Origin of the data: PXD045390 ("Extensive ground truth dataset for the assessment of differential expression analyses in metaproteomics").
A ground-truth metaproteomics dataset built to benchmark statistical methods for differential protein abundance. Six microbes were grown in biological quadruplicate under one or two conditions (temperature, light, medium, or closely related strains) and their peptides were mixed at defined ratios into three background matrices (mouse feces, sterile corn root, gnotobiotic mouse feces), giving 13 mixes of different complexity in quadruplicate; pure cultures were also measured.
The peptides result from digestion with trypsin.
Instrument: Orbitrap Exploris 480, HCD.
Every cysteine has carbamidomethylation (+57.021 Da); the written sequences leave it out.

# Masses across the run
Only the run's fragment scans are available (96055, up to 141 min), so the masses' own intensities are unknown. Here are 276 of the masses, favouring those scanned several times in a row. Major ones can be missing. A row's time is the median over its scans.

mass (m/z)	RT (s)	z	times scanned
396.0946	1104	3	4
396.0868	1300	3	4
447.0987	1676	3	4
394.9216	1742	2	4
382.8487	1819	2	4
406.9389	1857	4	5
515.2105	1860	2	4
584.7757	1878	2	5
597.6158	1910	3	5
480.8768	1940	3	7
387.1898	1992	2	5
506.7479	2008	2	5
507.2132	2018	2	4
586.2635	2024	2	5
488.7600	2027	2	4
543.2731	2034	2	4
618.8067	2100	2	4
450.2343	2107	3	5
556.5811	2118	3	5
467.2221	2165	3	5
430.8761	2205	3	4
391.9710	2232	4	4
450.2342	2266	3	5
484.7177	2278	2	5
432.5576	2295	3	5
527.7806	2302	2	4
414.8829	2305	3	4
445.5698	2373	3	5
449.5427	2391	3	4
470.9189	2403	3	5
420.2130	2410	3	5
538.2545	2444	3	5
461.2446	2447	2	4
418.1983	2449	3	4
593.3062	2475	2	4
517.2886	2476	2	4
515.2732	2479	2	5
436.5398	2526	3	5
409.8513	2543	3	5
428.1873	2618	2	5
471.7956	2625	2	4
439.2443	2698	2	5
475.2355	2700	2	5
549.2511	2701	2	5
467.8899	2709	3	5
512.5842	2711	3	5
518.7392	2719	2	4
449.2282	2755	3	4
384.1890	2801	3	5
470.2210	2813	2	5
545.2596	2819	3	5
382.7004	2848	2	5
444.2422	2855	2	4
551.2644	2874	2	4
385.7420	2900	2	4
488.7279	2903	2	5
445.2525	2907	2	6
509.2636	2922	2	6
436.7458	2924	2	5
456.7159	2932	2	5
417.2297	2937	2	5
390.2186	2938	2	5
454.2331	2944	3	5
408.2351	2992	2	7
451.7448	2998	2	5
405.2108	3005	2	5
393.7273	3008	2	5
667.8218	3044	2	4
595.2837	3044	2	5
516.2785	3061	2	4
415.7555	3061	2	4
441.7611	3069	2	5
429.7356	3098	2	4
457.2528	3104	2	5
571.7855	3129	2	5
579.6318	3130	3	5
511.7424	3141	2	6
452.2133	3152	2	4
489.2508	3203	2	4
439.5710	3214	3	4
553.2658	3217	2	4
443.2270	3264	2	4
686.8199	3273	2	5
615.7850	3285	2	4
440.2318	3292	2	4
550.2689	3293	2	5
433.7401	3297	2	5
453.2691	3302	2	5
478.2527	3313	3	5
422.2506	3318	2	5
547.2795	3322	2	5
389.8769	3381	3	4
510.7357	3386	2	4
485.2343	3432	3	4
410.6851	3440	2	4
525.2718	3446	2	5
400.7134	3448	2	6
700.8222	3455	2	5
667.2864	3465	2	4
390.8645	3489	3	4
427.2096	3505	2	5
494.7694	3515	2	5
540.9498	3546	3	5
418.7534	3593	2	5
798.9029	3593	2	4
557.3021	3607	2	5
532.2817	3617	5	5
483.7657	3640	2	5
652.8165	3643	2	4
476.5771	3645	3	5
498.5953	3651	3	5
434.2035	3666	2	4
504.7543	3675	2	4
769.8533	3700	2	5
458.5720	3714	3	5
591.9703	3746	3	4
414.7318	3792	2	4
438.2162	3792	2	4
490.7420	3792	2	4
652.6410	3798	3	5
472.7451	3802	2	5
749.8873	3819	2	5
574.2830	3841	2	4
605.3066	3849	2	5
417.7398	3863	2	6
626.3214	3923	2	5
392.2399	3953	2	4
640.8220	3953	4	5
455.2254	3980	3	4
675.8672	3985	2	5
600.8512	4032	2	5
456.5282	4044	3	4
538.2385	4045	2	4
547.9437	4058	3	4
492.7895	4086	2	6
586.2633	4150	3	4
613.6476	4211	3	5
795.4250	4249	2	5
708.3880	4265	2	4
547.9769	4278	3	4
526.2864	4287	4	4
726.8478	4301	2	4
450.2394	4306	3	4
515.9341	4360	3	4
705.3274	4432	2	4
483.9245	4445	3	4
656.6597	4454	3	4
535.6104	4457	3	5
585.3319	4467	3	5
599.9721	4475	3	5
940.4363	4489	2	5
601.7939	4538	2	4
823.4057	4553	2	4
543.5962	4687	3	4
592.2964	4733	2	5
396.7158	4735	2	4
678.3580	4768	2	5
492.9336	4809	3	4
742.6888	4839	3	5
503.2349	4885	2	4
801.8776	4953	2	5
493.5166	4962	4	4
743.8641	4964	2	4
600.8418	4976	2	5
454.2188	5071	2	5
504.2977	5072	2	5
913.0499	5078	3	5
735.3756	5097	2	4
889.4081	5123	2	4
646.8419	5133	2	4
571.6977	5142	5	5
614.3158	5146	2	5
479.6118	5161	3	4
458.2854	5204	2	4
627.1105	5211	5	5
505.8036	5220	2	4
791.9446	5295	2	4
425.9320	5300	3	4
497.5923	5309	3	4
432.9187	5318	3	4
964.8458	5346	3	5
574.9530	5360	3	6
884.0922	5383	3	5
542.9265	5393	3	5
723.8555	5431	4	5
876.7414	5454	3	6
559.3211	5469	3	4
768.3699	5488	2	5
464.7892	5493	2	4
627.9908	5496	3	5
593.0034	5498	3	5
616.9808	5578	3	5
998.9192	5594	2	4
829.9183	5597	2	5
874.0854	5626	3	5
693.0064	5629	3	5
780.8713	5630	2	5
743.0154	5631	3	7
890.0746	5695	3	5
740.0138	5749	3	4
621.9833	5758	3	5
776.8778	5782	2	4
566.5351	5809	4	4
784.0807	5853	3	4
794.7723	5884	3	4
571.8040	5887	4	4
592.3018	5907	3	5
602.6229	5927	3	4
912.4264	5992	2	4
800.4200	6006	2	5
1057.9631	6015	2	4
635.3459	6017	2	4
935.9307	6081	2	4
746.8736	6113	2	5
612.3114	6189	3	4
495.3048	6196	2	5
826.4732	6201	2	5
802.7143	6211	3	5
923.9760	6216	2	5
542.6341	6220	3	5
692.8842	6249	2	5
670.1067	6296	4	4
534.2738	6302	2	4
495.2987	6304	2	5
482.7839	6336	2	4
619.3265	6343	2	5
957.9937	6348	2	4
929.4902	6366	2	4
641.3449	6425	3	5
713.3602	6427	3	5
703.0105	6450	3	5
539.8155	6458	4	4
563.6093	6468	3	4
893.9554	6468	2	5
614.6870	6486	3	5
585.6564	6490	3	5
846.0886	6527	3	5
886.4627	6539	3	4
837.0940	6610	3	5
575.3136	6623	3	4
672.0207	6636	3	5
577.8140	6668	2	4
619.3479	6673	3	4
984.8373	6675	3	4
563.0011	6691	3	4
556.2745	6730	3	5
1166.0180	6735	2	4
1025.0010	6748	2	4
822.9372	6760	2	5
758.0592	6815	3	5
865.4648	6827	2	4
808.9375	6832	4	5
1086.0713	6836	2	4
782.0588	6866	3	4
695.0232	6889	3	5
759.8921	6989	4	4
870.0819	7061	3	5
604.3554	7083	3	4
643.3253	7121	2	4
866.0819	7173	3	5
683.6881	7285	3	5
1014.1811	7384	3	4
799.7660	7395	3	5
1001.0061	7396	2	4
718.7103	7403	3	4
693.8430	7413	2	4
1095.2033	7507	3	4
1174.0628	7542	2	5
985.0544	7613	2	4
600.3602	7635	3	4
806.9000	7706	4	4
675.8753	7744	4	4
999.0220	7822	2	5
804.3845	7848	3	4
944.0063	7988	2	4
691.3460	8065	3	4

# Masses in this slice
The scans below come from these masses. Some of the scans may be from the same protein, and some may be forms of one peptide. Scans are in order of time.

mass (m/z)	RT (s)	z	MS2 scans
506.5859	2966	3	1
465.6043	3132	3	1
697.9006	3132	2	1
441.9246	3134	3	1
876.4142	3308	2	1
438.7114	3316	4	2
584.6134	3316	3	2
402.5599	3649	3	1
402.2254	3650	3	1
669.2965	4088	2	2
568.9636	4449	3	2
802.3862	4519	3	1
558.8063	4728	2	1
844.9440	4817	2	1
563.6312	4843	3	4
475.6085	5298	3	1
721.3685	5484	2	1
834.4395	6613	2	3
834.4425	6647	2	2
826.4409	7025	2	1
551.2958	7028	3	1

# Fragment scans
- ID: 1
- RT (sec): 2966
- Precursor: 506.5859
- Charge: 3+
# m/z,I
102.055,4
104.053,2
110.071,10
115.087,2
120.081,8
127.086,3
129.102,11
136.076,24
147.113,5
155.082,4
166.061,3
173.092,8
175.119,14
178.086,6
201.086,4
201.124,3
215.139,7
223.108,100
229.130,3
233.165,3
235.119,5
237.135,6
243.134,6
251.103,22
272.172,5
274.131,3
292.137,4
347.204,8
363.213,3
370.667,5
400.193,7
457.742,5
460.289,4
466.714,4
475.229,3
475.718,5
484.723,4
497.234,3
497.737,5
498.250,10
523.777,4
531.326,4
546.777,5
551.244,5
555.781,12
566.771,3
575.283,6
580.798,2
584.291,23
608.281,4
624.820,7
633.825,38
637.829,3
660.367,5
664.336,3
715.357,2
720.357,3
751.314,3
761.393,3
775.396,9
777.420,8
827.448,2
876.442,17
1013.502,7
Matched peaks: y_1 +R at 175.119, y_3 +TA at 347.204, y_4 +I at 460.289, y_5 +A at 531.326, y_6 +E at 660.367, y_7 +D at 775.396, y_8 +T at 876.442, y_9 +H at 1013.502, y_10^2 +P at 555.781, y_11^2 +G at 584.291, y_12^2 +V at 633.825, y_13^2 +Y at 715.357, b_2 +SY at 251.103, y_2-17 at 229.130, y_9-18^2 at 498.250, y_10-18^2 at 546.777, y_11-18^2 at 575.283, y_12-18^2 at 624.820, a_2 at 223.108, int(GP-28) at 127.086, int(GP) at 155.082, int(TA) at 173.092, int(EA) at 201.086, int(IT) at 215.139, int(PH) at 235.119, Imm-E at 102.055, Imm-H at 110.071, Imm-Y at 136.076
Call: SYVGPHTDEAITAR as its M+1 isotope
Posterior probability: 0.99

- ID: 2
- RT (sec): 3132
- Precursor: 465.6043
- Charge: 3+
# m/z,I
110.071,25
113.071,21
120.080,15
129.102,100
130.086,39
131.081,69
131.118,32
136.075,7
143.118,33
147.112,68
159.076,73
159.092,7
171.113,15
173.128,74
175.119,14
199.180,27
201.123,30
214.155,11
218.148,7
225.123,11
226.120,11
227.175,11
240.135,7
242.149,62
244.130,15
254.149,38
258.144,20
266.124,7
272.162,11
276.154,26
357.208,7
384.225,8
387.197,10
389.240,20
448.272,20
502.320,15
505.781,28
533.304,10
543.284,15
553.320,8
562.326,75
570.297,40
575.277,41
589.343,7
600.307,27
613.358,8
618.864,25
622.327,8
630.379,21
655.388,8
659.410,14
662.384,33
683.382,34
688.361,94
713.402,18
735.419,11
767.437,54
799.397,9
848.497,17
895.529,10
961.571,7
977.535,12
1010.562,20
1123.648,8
Matched peaks: y_1 +K at 147.112, y_2 +E at 276.154, y_3 +L at 389.240, y_4 +I at 502.320, y_5 +Q at 630.379, y_6 +H at 767.437, y_6^2 at 384.225, y_7 +K at 895.529, y_7^2 at 448.272, y_8 +D at 1010.562, y_8^2 at 505.781, y_9 +L at 1123.648, y_9^2 at 562.326, y_10^2 +I at 618.864, y_11^2 +S at 662.384, b_2 +AS at 159.076, b_3 +I at 272.162, y_1-18 at 129.102, y_1-17 at 130.086, y_2-18 at 258.144, y_5-17 at 613.358, y_9-18^2 at 553.320, b_3-18 at 254.149, a_2 at 131.081, int(SI-28) at 173.128, int(IL-28) at 199.180, int(SI) at 201.123, int(QI-28) at 214.155, int(IL) at 227.175, int(QI) at 242.149, int(DK) at 244.130, int(HQ) at 266.124, Imm-H at 110.071
Call: ASILDKHQILEK
Posterior probability: 0.99
Likely co-fragmented peptide: RGEAVGLLGPNGAGK, 3+, precursor 465.93. Ions: y_6 at 543.284, b_6 at 570.297, y_7 at 600.307, b_7 at 683.382

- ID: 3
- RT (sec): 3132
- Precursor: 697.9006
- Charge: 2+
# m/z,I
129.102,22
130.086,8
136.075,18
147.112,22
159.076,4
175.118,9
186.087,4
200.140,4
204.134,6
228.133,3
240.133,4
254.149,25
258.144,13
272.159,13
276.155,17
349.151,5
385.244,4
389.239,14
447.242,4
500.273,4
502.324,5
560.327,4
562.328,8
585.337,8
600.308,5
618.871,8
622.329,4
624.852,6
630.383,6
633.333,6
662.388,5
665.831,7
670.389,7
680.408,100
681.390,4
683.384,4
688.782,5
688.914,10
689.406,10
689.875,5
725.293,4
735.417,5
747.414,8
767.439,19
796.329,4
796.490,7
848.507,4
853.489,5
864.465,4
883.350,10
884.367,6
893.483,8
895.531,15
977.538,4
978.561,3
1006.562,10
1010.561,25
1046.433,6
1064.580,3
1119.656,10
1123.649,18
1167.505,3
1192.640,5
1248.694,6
The same neutral mass as scan 2, in a different charge state and at about the same time. Recurring here: scan 2's y_5, y_6, y_7, y_8, y_9, y_9^2, y_10^2 and y_11^2.
Matched peaks: y_1 +K at 147.112, y_2 +E at 276.155, y_3 +L at 389.239, y_4 +I at 502.324, y_5 +Q at 630.383, y_6 +H at 767.439, y_7 +K at 895.531, y_8 +D at 1010.561, y_9 +L at 1123.649, y_9^2 at 562.328, y_10^2 +I at 618.871, y_11^2 +S at 662.388, b_2 +AS at 159.076, b_3 +I at 272.159, b_4 +L at 385.244, b_5 +D at 500.273, b_8 +KHQ at 893.483, b_8^2 at 447.242, b_9 +I at 1006.562, b_10 +L at 1119.656, b_10^2 at 560.327, b_11 +E at 1248.694, b_11^2 at 624.852, y_1-18 at 129.102, y_1-17 at 130.086, y_2-18 at 258.144, b_3-18 at 254.149, b_7-18 at 747.414
Call: ASILDKHQILEK
Posterior probability: 0.99
Likely co-fragmented peptide: RGEAVGLLGPNGAGK, 2+, precursor 698.39. Ions: y_2 at 204.134, y_7 at 600.308, b_7 at 683.384, b_9 at 853.489, b_11 at 1064.580, b_13 at 1192.640

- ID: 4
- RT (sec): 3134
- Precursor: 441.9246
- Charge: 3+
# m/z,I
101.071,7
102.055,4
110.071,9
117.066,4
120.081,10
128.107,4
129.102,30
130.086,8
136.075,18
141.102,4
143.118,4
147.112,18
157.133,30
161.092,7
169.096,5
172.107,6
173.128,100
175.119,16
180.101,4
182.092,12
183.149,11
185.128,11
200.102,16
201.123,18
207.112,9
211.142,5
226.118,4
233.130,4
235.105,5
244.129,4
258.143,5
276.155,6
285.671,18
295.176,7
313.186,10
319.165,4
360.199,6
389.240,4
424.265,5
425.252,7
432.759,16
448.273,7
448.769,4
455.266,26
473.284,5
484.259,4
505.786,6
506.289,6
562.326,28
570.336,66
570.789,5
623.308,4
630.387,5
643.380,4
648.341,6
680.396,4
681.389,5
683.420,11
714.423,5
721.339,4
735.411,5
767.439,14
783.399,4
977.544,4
Against scan 3, this peptide measures about 71.03 Da lighter. The peaks in common include scan 3's y_1, y_2, y_3, y_5, y_6 and y_9^2. Moved by the same mass: scan 3's b_3 to 201.123 (b_2 here).
Matched peaks: y_1 +K at 147.112, y_2 +E at 276.155, y_3 +L at 389.240, y_5 +QI at 630.387, y_6 +H at 767.439, y_7^2 +K at 448.273, y_8^2 +D at 505.786, y_9^2 +L at 562.326, b_2 +SI at 201.123, y_1-18 at 129.102, y_1-17 at 130.086, y_2-18 at 258.143, a_2 at 173.128, Imm-Q at 101.071, Imm-E at 102.055, Imm-H at 110.071, y_8^2 M+1 at 506.289
Call: SILDKHQILEK
Posterior probability: 0.99

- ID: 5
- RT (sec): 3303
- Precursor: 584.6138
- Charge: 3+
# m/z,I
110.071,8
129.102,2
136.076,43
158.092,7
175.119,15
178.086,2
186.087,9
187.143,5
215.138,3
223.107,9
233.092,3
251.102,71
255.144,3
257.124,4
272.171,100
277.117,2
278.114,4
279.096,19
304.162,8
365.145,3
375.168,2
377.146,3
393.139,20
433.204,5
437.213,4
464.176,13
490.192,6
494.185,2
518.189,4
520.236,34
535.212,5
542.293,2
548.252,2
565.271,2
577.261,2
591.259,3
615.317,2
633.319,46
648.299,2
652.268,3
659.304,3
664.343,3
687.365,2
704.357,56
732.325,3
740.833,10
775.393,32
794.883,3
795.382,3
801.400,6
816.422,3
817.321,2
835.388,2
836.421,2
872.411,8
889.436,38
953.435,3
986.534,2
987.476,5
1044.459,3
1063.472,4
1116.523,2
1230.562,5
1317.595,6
Matched peaks: y_1 +R at 175.119, y_2 +P at 272.171, y_13^2 at 794.883, b_2 +YS at 251.102, b_3 +N at 365.145, b_4 +E at 494.185, b_6 +WH at 817.321, b_8 +VQ at 1044.459, b_9^2 +H at 591.259, b_12^2 +LAD at 740.833, y_1-17 at 158.092, y_2-17 at 255.144, b_2-18 at 233.092, b_12-17^2 at 732.325, a_2 at 223.107, int(HLAD) at 437.213, Imm-H at 110.071, Imm-Y at 136.076, y_13^2 M+1 at 795.382
Call: YSNEWHVQHLADPR
Posterior probability: 0.99
Likely co-fragmented peptide: DYNAALSEER, 2+, precursor 584.27. Ions: b_2 at 279.096, y_2 at 304.162, b_3 at 393.139, y_3 at 433.204, b_4 at 464.176, y_4 at 520.236, b_5 at 535.212, y_5 at 633.319, b_6 at 648.299, y_6 at 704.357, y_7 at 775.393, y_8 at 889.436

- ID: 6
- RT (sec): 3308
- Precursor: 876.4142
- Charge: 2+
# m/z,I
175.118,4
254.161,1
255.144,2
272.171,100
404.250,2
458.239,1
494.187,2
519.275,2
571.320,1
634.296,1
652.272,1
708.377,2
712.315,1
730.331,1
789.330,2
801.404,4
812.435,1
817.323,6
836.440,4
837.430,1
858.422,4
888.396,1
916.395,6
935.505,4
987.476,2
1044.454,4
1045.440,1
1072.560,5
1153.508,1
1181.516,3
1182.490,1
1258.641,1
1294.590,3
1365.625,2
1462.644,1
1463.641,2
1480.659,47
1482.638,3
Same neutral mass as scan 5, in a different charge state and at about the same time. Shared peaks include scan 5's b_4, b_6, b_8, y_1 and y_2.
Matched peaks: y_1 +R at 175.118, y_2 +P at 272.171, y_4 +AD at 458.239, y_5 +L at 571.320, y_6 +H at 708.377, y_7 +Q at 836.440, y_8 +V at 935.505, y_9 +H at 1072.560, y_10 +W at 1258.641, b_4 at 494.187, b_6 +WH at 817.323, b_7 +V at 916.395, b_8 +Q at 1044.454, b_9 +H at 1181.516, b_10 +L at 1294.590, b_11 +A at 1365.625, b_12 +D at 1480.659, y_2-18 at 254.161, y_2-17 at 255.144, b_12-18 at 1462.644, b_12-17 at 1463.641, a_6 at 789.330, a_7 at 888.396, a_9 at 1153.508
Call: YSNEWHVQHLADPR
Posterior probability: 0.99

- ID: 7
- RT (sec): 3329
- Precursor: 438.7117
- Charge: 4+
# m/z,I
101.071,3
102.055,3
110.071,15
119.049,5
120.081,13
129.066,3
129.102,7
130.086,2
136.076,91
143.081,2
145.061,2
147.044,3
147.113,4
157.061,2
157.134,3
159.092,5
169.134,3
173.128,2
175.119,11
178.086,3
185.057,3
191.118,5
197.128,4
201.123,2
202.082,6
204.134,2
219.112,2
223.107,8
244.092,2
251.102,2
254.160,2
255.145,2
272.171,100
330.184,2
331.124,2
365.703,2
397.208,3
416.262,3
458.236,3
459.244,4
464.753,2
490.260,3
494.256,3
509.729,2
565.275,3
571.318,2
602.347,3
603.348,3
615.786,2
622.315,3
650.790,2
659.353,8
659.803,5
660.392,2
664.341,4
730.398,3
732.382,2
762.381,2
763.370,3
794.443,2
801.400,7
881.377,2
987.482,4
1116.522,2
The same neutral mass as scan 5, at another charge and at about the same time. Shared peaks include that scan's b_2, y_1 and y_2.
Matched peaks: y_1 +R at 175.119, y_2 +P at 272.171, y_4 +AD at 458.236, y_5 +L at 571.318, b_2 +YS at 251.102, y_2-18 at 254.160, y_2-17 at 255.145, a_2 at 223.107, int(SN) at 202.082, int(NE) at 244.092, int(SNE) at 331.124, int(LADP) at 397.208, Imm-Q at 101.071, Imm-E at 102.055, Imm-H at 110.071, Imm-Y at 136.076, Imm-W at 159.092
Call: YSNEWHVQHLADPR
Posterior probability: 0.90

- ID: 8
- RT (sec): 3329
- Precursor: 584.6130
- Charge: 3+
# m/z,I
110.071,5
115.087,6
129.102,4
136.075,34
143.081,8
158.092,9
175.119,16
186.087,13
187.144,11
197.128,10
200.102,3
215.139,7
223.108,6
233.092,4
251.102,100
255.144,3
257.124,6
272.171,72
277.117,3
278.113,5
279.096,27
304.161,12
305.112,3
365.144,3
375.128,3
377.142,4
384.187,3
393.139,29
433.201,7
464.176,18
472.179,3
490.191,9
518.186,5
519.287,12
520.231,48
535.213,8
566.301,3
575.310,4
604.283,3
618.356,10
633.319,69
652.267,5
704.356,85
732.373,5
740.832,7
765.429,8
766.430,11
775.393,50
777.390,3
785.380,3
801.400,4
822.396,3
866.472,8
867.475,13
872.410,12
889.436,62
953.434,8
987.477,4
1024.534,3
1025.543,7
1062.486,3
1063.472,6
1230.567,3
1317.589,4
Same neutral mass as scan 7, in a different charge state and at about the same time. Shared peaks include scan 7's b_2, y_1 and y_2.
Matched peaks: y_1 +R at 175.119, y_2 +P at 272.171, b_2 +YS at 251.102, b_3 +N at 365.144, b_12^2 at 740.832, y_1-17 at 158.092, y_2-17 at 255.144, b_2-18 at 233.092, a_2 at 223.108, Imm-H at 110.071, Imm-Y at 136.075
Call: YSNEWHVQHLADPR
Posterior probability: 0.90
Likely co-fragmented peptide: DYNAALSEER, 2+, precursor 584.27. Ions: b_2 at 279.096, y_2 at 304.161, b_3 at 393.139, y_3 at 433.201, b_4 at 464.176, y_4 at 520.231, b_5 at 535.213, y_5 at 633.319, y_6 at 704.356, y_7 at 775.393, y_8 at 889.436

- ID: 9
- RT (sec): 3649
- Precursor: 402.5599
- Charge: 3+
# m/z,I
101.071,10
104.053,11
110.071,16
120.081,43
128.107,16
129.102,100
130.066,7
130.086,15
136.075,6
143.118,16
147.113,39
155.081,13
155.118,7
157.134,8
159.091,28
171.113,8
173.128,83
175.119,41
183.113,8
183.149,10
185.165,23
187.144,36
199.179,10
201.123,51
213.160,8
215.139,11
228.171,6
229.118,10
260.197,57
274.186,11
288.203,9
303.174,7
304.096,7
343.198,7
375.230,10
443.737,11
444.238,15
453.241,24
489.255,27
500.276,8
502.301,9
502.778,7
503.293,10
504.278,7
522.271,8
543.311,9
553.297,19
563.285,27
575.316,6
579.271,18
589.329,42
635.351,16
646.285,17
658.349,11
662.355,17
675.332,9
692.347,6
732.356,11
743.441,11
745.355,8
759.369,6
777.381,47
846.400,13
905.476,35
Matched peaks: y_1 +K at 147.113, y_2 +L at 260.197, y_5 +GMD at 563.285, y_6 +V at 662.355, y_7 +D at 777.381, y_8 +K at 905.476, y_8^2 at 453.241, y_9^2 +V at 502.778, y_10^2 +T at 553.297, b_2 +VT at 201.123, b_5 +VKD at 543.311, y_1-18 at 129.102, y_1-17 at 130.086, y_7-18 at 759.369, y_8-18^2 at 444.238, b_2-18 at 183.113, a_2 at 173.128, int(GMD) at 304.096, int(VKD) at 343.198, Imm-M at 104.053
Call: VTVKDVGMDLK as its M+1 isotope
Posterior probability: 0.99

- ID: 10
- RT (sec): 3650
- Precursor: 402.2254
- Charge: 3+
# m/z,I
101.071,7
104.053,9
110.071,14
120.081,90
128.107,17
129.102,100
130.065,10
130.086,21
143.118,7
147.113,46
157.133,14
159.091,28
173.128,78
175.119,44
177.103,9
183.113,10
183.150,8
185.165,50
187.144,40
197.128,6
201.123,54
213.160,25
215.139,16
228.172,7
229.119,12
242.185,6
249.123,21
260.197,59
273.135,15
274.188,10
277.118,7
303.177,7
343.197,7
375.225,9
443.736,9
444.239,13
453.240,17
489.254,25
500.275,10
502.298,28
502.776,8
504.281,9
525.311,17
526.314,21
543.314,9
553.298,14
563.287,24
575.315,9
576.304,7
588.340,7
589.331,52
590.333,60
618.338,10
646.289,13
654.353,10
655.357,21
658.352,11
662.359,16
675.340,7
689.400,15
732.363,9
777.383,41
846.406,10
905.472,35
Matched peaks: y_1 +K at 147.113, y_2 +L at 260.197, y_3 +D at 375.225, y_5 +GM at 563.287, y_6 +V at 662.359, y_7 +D at 777.383, y_8 +K at 905.472, y_8^2 at 453.240, y_9^2 +V at 502.776, y_10^2 +T at 553.298, b_2 +VT at 201.123, b_5 +VKD at 543.314, y_1-18 at 129.102, y_1-17 at 130.086, y_2-18 at 242.185, y_8-18^2 at 444.239, b_2-18 at 183.113, b_5-18 at 525.311, a_2 at 173.128, int(VKD) at 343.197, Imm-M at 104.053
Call: VTVKDVGMDLK
Posterior probability: 0.99

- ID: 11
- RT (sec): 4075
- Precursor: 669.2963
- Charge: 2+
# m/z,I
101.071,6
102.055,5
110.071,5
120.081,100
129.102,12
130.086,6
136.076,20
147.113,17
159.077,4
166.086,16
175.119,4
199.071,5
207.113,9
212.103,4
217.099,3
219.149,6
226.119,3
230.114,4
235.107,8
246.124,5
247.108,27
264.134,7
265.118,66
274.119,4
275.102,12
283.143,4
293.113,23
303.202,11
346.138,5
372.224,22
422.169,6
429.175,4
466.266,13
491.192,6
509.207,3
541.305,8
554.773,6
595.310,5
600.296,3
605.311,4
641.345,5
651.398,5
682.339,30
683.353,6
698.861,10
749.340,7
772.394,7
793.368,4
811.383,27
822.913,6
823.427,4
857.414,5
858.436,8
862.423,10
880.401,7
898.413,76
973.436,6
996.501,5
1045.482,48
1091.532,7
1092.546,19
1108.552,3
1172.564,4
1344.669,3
Matched peaks: y_1 +K at 147.113, y_3 +GV at 303.202, y_4 +Y at 466.266, y_5 +E at 595.310, y_6 +S at 682.339, y_7 +E at 811.383, y_8 +S at 898.413, y_9 +F at 1045.482, b_2 +EY at 293.113, y_1-18 at 129.102, y_1-17 at 130.086, y_7-18 at 793.368, y_8-18 at 880.401, b_2-18 at 275.102, b_3-18 at 422.169, b_4-18 at 509.207, a_1 at 102.055, a_2 at 265.118, int(FS-28) at 207.113, int(FS-18) at 217.099, int(FS) at 235.107, Imm-F at 120.081, Imm-Y at 136.076
Call: EYFSESEYGVK
Posterior probability: 0.99

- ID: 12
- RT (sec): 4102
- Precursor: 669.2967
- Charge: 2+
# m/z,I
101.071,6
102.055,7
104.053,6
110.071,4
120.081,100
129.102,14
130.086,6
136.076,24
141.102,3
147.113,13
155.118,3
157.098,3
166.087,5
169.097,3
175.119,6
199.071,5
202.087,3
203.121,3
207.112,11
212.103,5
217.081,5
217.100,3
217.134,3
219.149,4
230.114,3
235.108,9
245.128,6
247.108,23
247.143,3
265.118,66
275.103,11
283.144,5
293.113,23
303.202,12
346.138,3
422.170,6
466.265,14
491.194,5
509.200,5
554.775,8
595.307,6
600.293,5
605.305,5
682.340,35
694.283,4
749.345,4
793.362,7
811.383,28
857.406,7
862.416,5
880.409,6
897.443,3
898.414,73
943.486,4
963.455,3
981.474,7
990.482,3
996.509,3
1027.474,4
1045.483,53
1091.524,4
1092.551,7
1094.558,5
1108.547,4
Same precursor as scan 11 and at about the same time. The peaks in common include that scan's y_1, y_3, y_4, y_5, y_6, y_7, y_8 and y_9.
Matched peaks: y_1 +K at 147.113, y_3 +GV at 303.202, y_4 +Y at 466.265, y_5 +E at 595.307, y_6 +S at 682.340, y_7 +E at 811.383, y_8 +S at 898.414, y_9 +F at 1045.483, b_2 +EY at 293.113, y_1-18 at 129.102, y_1-17 at 130.086, y_8-18 at 880.409, y_9-18 at 1027.474, b_2-18 at 275.103, b_3-18 at 422.170, b_4-18 at 509.200, a_1 at 102.055, a_2 at 265.118, int(GV) at 157.098, int(SE-18) at 199.071, int(FS-28) at 207.112, int(SE) at 217.081, int(FS) at 235.108, Imm-F at 120.081, Imm-Y at 136.076
Call: EYFSESEYGVK
Posterior probability: 0.99

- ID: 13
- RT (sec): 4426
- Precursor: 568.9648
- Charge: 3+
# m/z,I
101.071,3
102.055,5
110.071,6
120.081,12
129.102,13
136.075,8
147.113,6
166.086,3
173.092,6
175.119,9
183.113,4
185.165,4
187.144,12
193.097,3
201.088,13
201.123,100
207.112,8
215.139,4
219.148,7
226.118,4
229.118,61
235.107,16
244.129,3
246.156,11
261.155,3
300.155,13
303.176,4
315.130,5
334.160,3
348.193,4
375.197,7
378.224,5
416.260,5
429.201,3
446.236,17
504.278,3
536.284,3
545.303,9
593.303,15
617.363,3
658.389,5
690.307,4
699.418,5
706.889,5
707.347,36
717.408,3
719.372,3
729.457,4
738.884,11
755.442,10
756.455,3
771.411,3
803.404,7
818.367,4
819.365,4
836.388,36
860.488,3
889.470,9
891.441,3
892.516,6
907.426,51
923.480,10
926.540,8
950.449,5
Matched peaks: y_1 +R at 175.119, y_3 +AG at 303.176, y_4 +L at 416.260, y_5 +E at 545.303, y_6 +L at 658.389, y_7 +P at 755.442, y_7^2 at 378.224, y_13^2 at 738.884, y_14^2 +E at 803.404, b_2 +VE at 229.118, y_13-64^2 at 706.889, y_14-64^2 at 771.411, a_2 at 201.123, Imm-E at 102.055, Imm-Y at 136.075
Call: VEGM[Oxidation]RPYTPLELAGR
Posterior probability: 0.99
Likely co-fragmented peptide: DLAENFAEAR, 2+, precursor 568.27. Ions: y_2 at 246.156, b_3 at 300.155, y_3 at 375.197, y_4 at 446.236, y_5 at 593.303, b_6 at 690.307, y_6 at 707.347, y_7 at 836.388, y_8 at 907.426

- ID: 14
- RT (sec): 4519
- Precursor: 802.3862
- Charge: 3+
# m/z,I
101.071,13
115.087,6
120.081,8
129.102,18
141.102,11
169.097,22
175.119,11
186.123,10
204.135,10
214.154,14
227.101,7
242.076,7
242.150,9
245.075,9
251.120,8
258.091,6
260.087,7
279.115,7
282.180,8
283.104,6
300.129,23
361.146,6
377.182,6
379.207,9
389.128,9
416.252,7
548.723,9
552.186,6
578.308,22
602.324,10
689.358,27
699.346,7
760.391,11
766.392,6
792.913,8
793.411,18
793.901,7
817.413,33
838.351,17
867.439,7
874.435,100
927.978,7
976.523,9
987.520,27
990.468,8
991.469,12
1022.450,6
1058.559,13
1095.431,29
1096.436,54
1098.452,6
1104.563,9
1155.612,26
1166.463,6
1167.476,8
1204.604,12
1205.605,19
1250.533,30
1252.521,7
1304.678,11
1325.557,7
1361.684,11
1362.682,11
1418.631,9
Matched peaks: y_1 +R at 175.119, y_5 at 602.324, y_6 +S at 689.358, y_7 +A at 760.391, y_8 +G at 817.413, y_9 +G at 874.435, y_10 +L at 987.520, y_11 +A at 1058.559, y_12 +P at 1155.612, y_12^2 at 578.308, b_3 +GSD at 260.087, b_4 +E at 389.128, b_5 +Y at 552.186, b_8 +TGK at 838.351, b_10 +PS at 1022.450, b_12 +PM at 1250.533, b_14 +PA at 1418.631, b_3-18 at 242.076, int(PA-28) at 141.102, int(PA) at 169.097, int(GK) at 186.123, int(ALG) at 242.150, int(DE) at 245.075, int(PAL) at 282.180
Call: GSDEYTGKPSPMPALGGASAENLR
Posterior probability: 0.99

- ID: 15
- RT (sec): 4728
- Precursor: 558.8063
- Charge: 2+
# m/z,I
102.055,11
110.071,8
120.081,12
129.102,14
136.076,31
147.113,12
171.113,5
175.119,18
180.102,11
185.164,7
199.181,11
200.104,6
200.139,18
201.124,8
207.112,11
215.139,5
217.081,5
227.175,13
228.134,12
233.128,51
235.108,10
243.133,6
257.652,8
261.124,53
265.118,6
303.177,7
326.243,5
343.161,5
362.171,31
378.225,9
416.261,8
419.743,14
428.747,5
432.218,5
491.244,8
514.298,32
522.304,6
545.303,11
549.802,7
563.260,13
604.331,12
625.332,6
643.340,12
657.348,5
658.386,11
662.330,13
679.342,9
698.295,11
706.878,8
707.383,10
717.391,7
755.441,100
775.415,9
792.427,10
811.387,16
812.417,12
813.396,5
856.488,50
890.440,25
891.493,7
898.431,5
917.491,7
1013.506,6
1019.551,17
Compared with scan 13, the neutral mass is about 588.27 Da lighter. Shared peaks include scan 13's y_1, y_3, y_4, y_5, y_6, y_7 and y_7^2.
Matched peaks: y_1 +R at 175.119, y_3 +AG at 303.177, y_4 +L at 416.261, y_5 +E at 545.303, y_6 +L at 658.386, y_7 +P at 755.441, y_7^2 at 378.225, y_8 +T at 856.488, y_8^2 at 428.747, y_9 +Y at 1019.551, b_2 +PY at 261.124, b_3 +T at 362.171, y_8-18^2 at 419.743, a_2 at 233.128, parent-18^2 at 549.802, int(LE-28) at 215.139, int(LE) at 243.133, int(YT) at 265.118, Imm-E at 102.055, Imm-Y at 136.076
Call: PYTPLELAGR
Posterior probability: 0.99

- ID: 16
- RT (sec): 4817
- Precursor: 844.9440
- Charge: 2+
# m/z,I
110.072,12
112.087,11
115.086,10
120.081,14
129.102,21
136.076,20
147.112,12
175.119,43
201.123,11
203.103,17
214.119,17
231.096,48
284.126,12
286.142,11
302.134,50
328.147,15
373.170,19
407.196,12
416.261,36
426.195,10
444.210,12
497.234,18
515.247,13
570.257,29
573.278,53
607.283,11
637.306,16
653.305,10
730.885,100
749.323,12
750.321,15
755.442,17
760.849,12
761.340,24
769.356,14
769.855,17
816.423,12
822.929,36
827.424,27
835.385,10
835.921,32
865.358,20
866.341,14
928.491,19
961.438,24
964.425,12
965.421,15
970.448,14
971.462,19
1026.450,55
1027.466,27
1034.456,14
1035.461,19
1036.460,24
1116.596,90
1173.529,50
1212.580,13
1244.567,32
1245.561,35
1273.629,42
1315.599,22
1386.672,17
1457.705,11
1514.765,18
Relative to scan 13, this peptide measures about 16.00 Da lighter. Shared peaks include that scan's y_1, y_4 and y_7. Moved by the same mass, divided by the ion's charge: scan 13's y_13^2 to 730.885.
Matched peaks: y_1 +R at 175.119, y_4 +LAG at 416.261, y_7 +PLE at 755.442, y_10 +PYT at 1116.596, y_13^2 +GMR at 730.885, b_3 +VEG at 286.142, b_5 +MR at 573.278, b_11 at 1273.629, b_11^2 at 637.306, b_14 +LAG at 1514.765, b_6-17 at 653.305, a_2 at 201.123, parent-18^2 at 835.921, Imm-R-17 at 112.087, Imm-Y at 136.076
Call: VEGMRPYTPLELAGR
Posterior probability: 0.90

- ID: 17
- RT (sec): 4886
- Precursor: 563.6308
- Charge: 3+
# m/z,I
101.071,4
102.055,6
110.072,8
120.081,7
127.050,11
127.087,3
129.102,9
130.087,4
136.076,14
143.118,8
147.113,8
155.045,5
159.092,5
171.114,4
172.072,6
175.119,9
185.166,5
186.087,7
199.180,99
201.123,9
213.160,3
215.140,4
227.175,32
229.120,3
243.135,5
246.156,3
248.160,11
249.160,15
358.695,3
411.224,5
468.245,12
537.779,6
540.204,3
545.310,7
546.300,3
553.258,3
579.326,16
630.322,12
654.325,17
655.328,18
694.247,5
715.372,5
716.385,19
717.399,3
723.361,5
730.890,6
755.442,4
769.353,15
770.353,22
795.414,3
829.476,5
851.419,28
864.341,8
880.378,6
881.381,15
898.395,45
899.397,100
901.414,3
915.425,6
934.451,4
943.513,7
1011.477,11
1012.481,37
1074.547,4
Same neutral mass as scan 16, at another charge. Shared peaks include that scan's y_1, y_7 and y_13^2.
Matched peaks: y_1 +R at 175.119, y_5 at 545.310, y_7 +PL at 755.442, y_13^2 at 730.890, y_14^2 +E at 795.414, b_2 +VE at 229.120, b_8 at 934.451, a_2 at 201.123, Imm-E at 102.055, Imm-Y at 136.076
Call: VEGMRPYTPLELAGR
Posterior probability: 0.90
Likely co-fragmented peptide: LLEDWGYTK, 2+, precursor 562.78. Ions: y_1 at 147.113, b_2 at 227.175, y_2 at 248.160, y_3 at 411.224, y_4 at 468.245, y_5 at 654.325, y_6 at 769.353, y_7 at 898.395, y_8 at 1011.477

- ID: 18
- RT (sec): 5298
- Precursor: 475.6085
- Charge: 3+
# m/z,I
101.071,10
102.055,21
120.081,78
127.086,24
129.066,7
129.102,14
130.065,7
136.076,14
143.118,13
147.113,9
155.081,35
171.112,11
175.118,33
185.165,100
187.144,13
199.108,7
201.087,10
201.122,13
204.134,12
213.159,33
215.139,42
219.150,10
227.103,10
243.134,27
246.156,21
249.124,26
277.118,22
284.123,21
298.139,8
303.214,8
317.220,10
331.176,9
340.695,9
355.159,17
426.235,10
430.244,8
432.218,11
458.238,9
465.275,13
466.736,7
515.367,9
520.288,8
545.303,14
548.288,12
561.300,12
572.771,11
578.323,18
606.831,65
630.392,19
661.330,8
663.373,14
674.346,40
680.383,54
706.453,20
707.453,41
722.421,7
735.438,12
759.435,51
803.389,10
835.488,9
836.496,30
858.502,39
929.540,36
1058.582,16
Matched peaks: y_1 +R at 175.118, y_2 +K at 303.214, y_4 +LV at 515.367, y_5 +D at 630.392, y_6 +E at 759.435, y_7 +V at 858.502, y_8 +A at 929.540, y_8^2 at 465.275, y_9 +E at 1058.582, y_10^2 +P at 578.323, y_11^2 +G at 606.831, y_12^2 +L at 663.373, b_2 +VL at 213.159, a_2 at 185.165, int(GPE) at 284.123, int(PEA) at 298.139, int(GPEA) at 355.159, Imm-E at 102.055
Call: VLGPEAVEDLVKR
Posterior probability: 0.99

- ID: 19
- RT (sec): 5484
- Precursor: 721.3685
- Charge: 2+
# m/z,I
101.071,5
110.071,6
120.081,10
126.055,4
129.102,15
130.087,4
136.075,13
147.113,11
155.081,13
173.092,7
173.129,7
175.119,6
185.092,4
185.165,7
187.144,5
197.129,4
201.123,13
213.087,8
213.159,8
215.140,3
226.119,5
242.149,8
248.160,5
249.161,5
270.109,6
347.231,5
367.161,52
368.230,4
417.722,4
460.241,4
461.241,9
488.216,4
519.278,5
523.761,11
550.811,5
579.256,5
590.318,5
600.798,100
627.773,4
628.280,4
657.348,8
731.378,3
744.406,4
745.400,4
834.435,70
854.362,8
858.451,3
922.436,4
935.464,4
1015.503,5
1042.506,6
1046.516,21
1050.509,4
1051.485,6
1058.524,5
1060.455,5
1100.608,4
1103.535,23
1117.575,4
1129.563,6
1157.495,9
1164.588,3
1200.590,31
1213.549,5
Matched peaks: y_1 +K at 147.113, y_2 +T at 248.160, y_3 +V at 347.231, y_5 +GD at 519.278, y_6 +A at 590.318, y_8 +PF at 834.435, y_8^2 at 417.722, y_10 +PD at 1046.516, y_10^2 at 523.761, y_11 +G at 1103.535, y_12 +P at 1200.590, y_12^2 at 600.798, y_13^2 +L at 657.348, b_3 +AGL at 242.149, y_1-18 at 129.102, y_1-17 at 130.087, a_2 at 101.071, int(PG) at 155.081, int(VT-28) at 173.129, int(PD-28) at 185.092, int(VT) at 201.123, int(PD) at 213.087, int(GPD) at 270.109, int(PGPD) at 367.161, int(PFAGD) at 488.216, Imm-F at 120.081
Call: AGLPGPDPFAGDVTK
Posterior probability: 0.99

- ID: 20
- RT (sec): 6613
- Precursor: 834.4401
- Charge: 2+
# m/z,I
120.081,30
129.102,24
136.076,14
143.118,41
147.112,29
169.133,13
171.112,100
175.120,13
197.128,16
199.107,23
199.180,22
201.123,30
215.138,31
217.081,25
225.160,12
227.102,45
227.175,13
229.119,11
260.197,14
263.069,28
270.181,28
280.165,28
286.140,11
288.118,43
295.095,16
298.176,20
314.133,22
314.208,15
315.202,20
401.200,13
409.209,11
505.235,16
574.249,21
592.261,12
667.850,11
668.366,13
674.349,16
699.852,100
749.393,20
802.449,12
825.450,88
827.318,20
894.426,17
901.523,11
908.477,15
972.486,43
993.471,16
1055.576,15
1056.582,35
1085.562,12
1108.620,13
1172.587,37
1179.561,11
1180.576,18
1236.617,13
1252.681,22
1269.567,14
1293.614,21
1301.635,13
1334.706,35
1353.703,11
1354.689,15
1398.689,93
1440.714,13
Matched peaks: y_1 +K at 147.112, y_2 +L at 260.197, y_7 at 825.450, y_8 +M[Oxidation] at 972.486, y_9 +I at 1085.562, y_10 +S at 1172.587, y_11 +E at 1301.635, y_12 +P at 1398.689, y_12^2 at 699.852, y_13^2 +V at 749.393, b_2 +AV at 171.112, b_3 +V at 270.181, y_1-18 at 129.102, y_12-64 at 1334.706, y_12-64^2 at 667.850, a_2 at 143.118, int(VP-28) at 169.133, int(VP) at 197.128, int(PE-28) at 199.107, int(SI) at 201.123, int(ES) at 217.081, int(PE) at 227.102, int(PES) at 314.133, int(PESIM[Oxidation]) at 574.249, Imm-F at 120.081, Imm-Y at 136.076
Call: AVVPESIM[Oxidation]PSYAFLK
Posterior probability: 0.99

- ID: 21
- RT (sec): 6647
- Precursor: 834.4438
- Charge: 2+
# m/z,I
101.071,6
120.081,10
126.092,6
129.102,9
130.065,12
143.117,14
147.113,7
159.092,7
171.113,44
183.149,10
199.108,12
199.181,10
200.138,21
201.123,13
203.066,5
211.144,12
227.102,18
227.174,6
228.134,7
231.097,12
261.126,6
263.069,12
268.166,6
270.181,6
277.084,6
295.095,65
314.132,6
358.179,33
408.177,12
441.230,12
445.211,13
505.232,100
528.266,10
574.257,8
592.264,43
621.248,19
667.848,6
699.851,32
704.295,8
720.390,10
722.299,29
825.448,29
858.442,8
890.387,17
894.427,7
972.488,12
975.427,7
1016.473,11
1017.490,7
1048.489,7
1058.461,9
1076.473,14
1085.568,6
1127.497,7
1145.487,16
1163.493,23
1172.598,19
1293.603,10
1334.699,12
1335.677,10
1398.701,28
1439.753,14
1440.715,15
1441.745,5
Same precursor as scan 20. Recurring here: scan 20's b_3, y_1, y_7, y_8, y_9, y_10, y_12 and y_12^2.
Matched peaks: y_1 +K at 147.113, y_7 at 825.448, y_8 +M[Oxidation] at 972.488, y_9 +I at 1085.568, y_10 +S at 1172.598, y_12 +PE at 1398.701, y_12^2 at 699.851, b_2 +AV at 171.113, b_3 +V at 270.181, y_1-18 at 129.102, y_12-64 at 1334.699, a_2 at 143.117, int(PES) at 314.132, int(IM[Oxidation]P) at 358.179, int(SIM[Oxidation]P) at 445.211, int(PESIM[Oxidation]) at 574.257, Imm-F at 120.081
Call: AVVPESIM[Oxidation]PSYAFLK
Posterior probability: 0.99
Likely co-fragmented peptide: TPTYGSDPAWSPLM[Oxidation]E, 2+, precursor 834.37. Ions: b_2 at 199.108, y_2 at 295.095, y_3 at 408.177, y_4 at 505.232, y_5 at 592.264, b_7 at 722.299, b_9 at 890.387, b_10 at 1076.473, b_11 at 1163.493

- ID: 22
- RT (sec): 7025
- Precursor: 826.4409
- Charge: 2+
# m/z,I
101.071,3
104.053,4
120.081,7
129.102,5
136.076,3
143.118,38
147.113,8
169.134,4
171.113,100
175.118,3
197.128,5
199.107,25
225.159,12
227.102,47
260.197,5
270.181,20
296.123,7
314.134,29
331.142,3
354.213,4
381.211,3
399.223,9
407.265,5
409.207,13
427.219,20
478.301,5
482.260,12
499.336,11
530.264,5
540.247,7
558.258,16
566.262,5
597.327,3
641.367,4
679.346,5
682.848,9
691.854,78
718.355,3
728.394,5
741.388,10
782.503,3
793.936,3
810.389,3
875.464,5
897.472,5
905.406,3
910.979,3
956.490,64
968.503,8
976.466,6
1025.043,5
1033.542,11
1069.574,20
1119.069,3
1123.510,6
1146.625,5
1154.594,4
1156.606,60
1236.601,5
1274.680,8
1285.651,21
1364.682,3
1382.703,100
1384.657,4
Relative to scan 20, this peptide measures about 16.00 Da lighter. The peaks in common include scan 20's b_2, b_3, y_1 and y_2. Shifted by that mass: that scan's y_8 to 956.490, y_9 to 1069.574, y_10 to 1156.606, y_11 to 1285.651, y_12 to 1382.703.
Matched peaks: y_1 +K at 147.113, y_2 +L at 260.197, y_3 +F at 407.265, y_4 +A at 478.301, y_5 +Y at 641.367, y_6 +S at 728.394, y_8 +MP at 956.490, y_9 +I at 1069.574, y_10 +S at 1156.606, y_11 +E at 1285.651, y_12 +P at 1382.703, y_12^2 at 691.854, y_13^2 +V at 741.388, b_2 +AV at 171.113, b_3 +V at 270.181, y_1-18 at 129.102, y_12-18 at 1364.682, y_12-18^2 at 682.848, a_2 at 143.118, int(VP-28) at 169.134, int(VP) at 197.128, int(PE-28) at 199.107, int(PE) at 227.102, int(PES-18) at 296.123, int(PES) at 314.134, int(PESI) at 427.219, int(PESIM) at 558.258, int(PSYAF) at 566.262, int(PSYAFL) at 679.346, Imm-M at 104.053, Imm-F at 120.081, Imm-Y at 136.076
Call: AVVPESIMPSYAFLK
Posterior probability: 0.99
Likely co-fragmented peptide: VAAGMIDAYAGALGALGGYAADPVKR, 3+, precursor 826.77. Ions: y_1 at 175.118, y_4 at 499.336, y_10 at 1033.542, y_11 at 1146.625, y_13 at 1274.680

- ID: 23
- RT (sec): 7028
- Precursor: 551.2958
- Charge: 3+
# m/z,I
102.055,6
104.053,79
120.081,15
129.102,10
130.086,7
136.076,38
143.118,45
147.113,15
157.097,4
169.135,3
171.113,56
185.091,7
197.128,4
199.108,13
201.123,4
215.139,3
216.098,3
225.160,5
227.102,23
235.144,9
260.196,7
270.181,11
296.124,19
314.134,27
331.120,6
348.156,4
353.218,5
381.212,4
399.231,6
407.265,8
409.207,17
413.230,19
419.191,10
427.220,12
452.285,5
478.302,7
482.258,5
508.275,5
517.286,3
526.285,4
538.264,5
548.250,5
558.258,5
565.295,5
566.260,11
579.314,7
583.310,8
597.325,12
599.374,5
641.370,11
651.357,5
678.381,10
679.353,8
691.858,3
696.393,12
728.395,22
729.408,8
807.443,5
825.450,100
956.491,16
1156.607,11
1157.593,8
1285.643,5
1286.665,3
Same neutral mass as scan 22, in a different charge state and at about the same time. The peaks in common include scan 22's y_3, y_4, y_5, y_6, y_8, y_10, y_11 and y_12^2.
Matched peaks: y_1 +K at 147.113, y_2 +L at 260.196, y_3 +F at 407.265, y_4 +A at 478.302, y_5 +Y at 641.370, y_6 +S at 728.395, y_7 +P at 825.450, y_7^2 at 413.230, y_8 +M at 956.491, y_10 +SI at 1156.607, y_11 +E at 1285.643, y_12^2 +P at 691.858, b_2 +AV at 171.113, b_3 +V at 270.181, b_6 +PES at 583.310, b_7 +I at 696.393, y_1-18 at 129.102, y_1-17 at 130.086, y_7-18 at 807.443, y_9-18^2 at 526.285, b_6-18 at 565.295, b_7-18 at 678.381, a_2 at 143.118, int(PS-28) at 157.097, int(VP-28) at 169.135, int(PS) at 185.091, int(VP) at 197.128, int(PE-28) at 199.108, int(SI) at 201.123, int(PE) at 227.102, int(PES-18) at 296.124, int(PES) at 314.134, int(PSY) at 348.156, int(PSYA) at 419.191, int(PESI) at 427.220, int(PESIM) at 558.258, int(PSYAF) at 566.260, Imm-E at 102.055, Imm-M at 104.053, Imm-F at 120.081, Imm-Y at 136.076
Call: AVVPESIMPSYAFLK
Posterior probability: 0.99

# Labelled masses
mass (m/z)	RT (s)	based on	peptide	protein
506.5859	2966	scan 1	SYVGPHTDEAITAR as its M+1 isotope	Nucleotidyltransferase-like domain-containing protein (Q1M6H7)
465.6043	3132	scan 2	ASILDKHQILEK	fixO1
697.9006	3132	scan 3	ASILDKHQILEK	fixO1
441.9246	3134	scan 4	SILDKHQILEK	fixO1
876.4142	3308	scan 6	YSNEWHVQHLADPR	fixO1
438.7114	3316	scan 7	YSNEWHVQHLADPR	fixO1
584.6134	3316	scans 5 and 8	YSNEWHVQHLADPR	fixO1
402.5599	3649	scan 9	VTVKDVGMDLK as its M+1 isotope	fixO1
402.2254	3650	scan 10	VTVKDVGMDLK	fixO1
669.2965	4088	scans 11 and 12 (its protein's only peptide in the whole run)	EYFSESEYGVK	rlpA (rests on one peptide)
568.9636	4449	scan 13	VEGM[Oxidation]RPYTPLELAGR	fixO1
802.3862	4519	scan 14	GSDEYTGKPSPMPALGGASAENLR	Nucleotidyltransferase-like domain-containing protein (Q1M6H7)
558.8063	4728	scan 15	PYTPLELAGR	fixO1
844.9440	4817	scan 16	VEGMRPYTPLELAGR	fixO1
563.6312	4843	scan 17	VEGMRPYTPLELAGR	fixO1
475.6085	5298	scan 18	VLGPEAVEDLVKR	Nucleotidyltransferase-like domain-containing protein (Q1M6H7)
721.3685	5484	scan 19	AGLPGPDPFAGDVTK	Nucleotidyltransferase-like domain-containing protein (Q1M6H7)
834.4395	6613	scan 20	AVVPESIM[Oxidation]PSYAFLK	fixO1
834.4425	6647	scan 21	AVVPESIM[Oxidation]PSYAFLK	fixO1
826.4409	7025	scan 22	AVVPESIMPSYAFLK	fixO1
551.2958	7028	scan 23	AVVPESIMPSYAFLK	fixO1

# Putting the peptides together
- Scans 1, 14, 18 and 19: 4 peptides of Nucleotidyltransferase-like domain-containing protein (pRL110209, Q1M6H7, Rhizobium johnstonii). These scans cover residues 60-73, 97-111, 213-236 and 346-358 of its 358 residues.
- Scans 2, 3, 4, 5, 6, 7, 8, 9, 10, 13, 15, 16, 17, 20, 21, 22 and 23: 7 peptides of Cytochrome oxidase subunit (fixO1, Q1M7U9, Rhizobium johnstonii). These scans cover residues 2-13, 47-61, 120-148 and 152-162 of its 244 residues.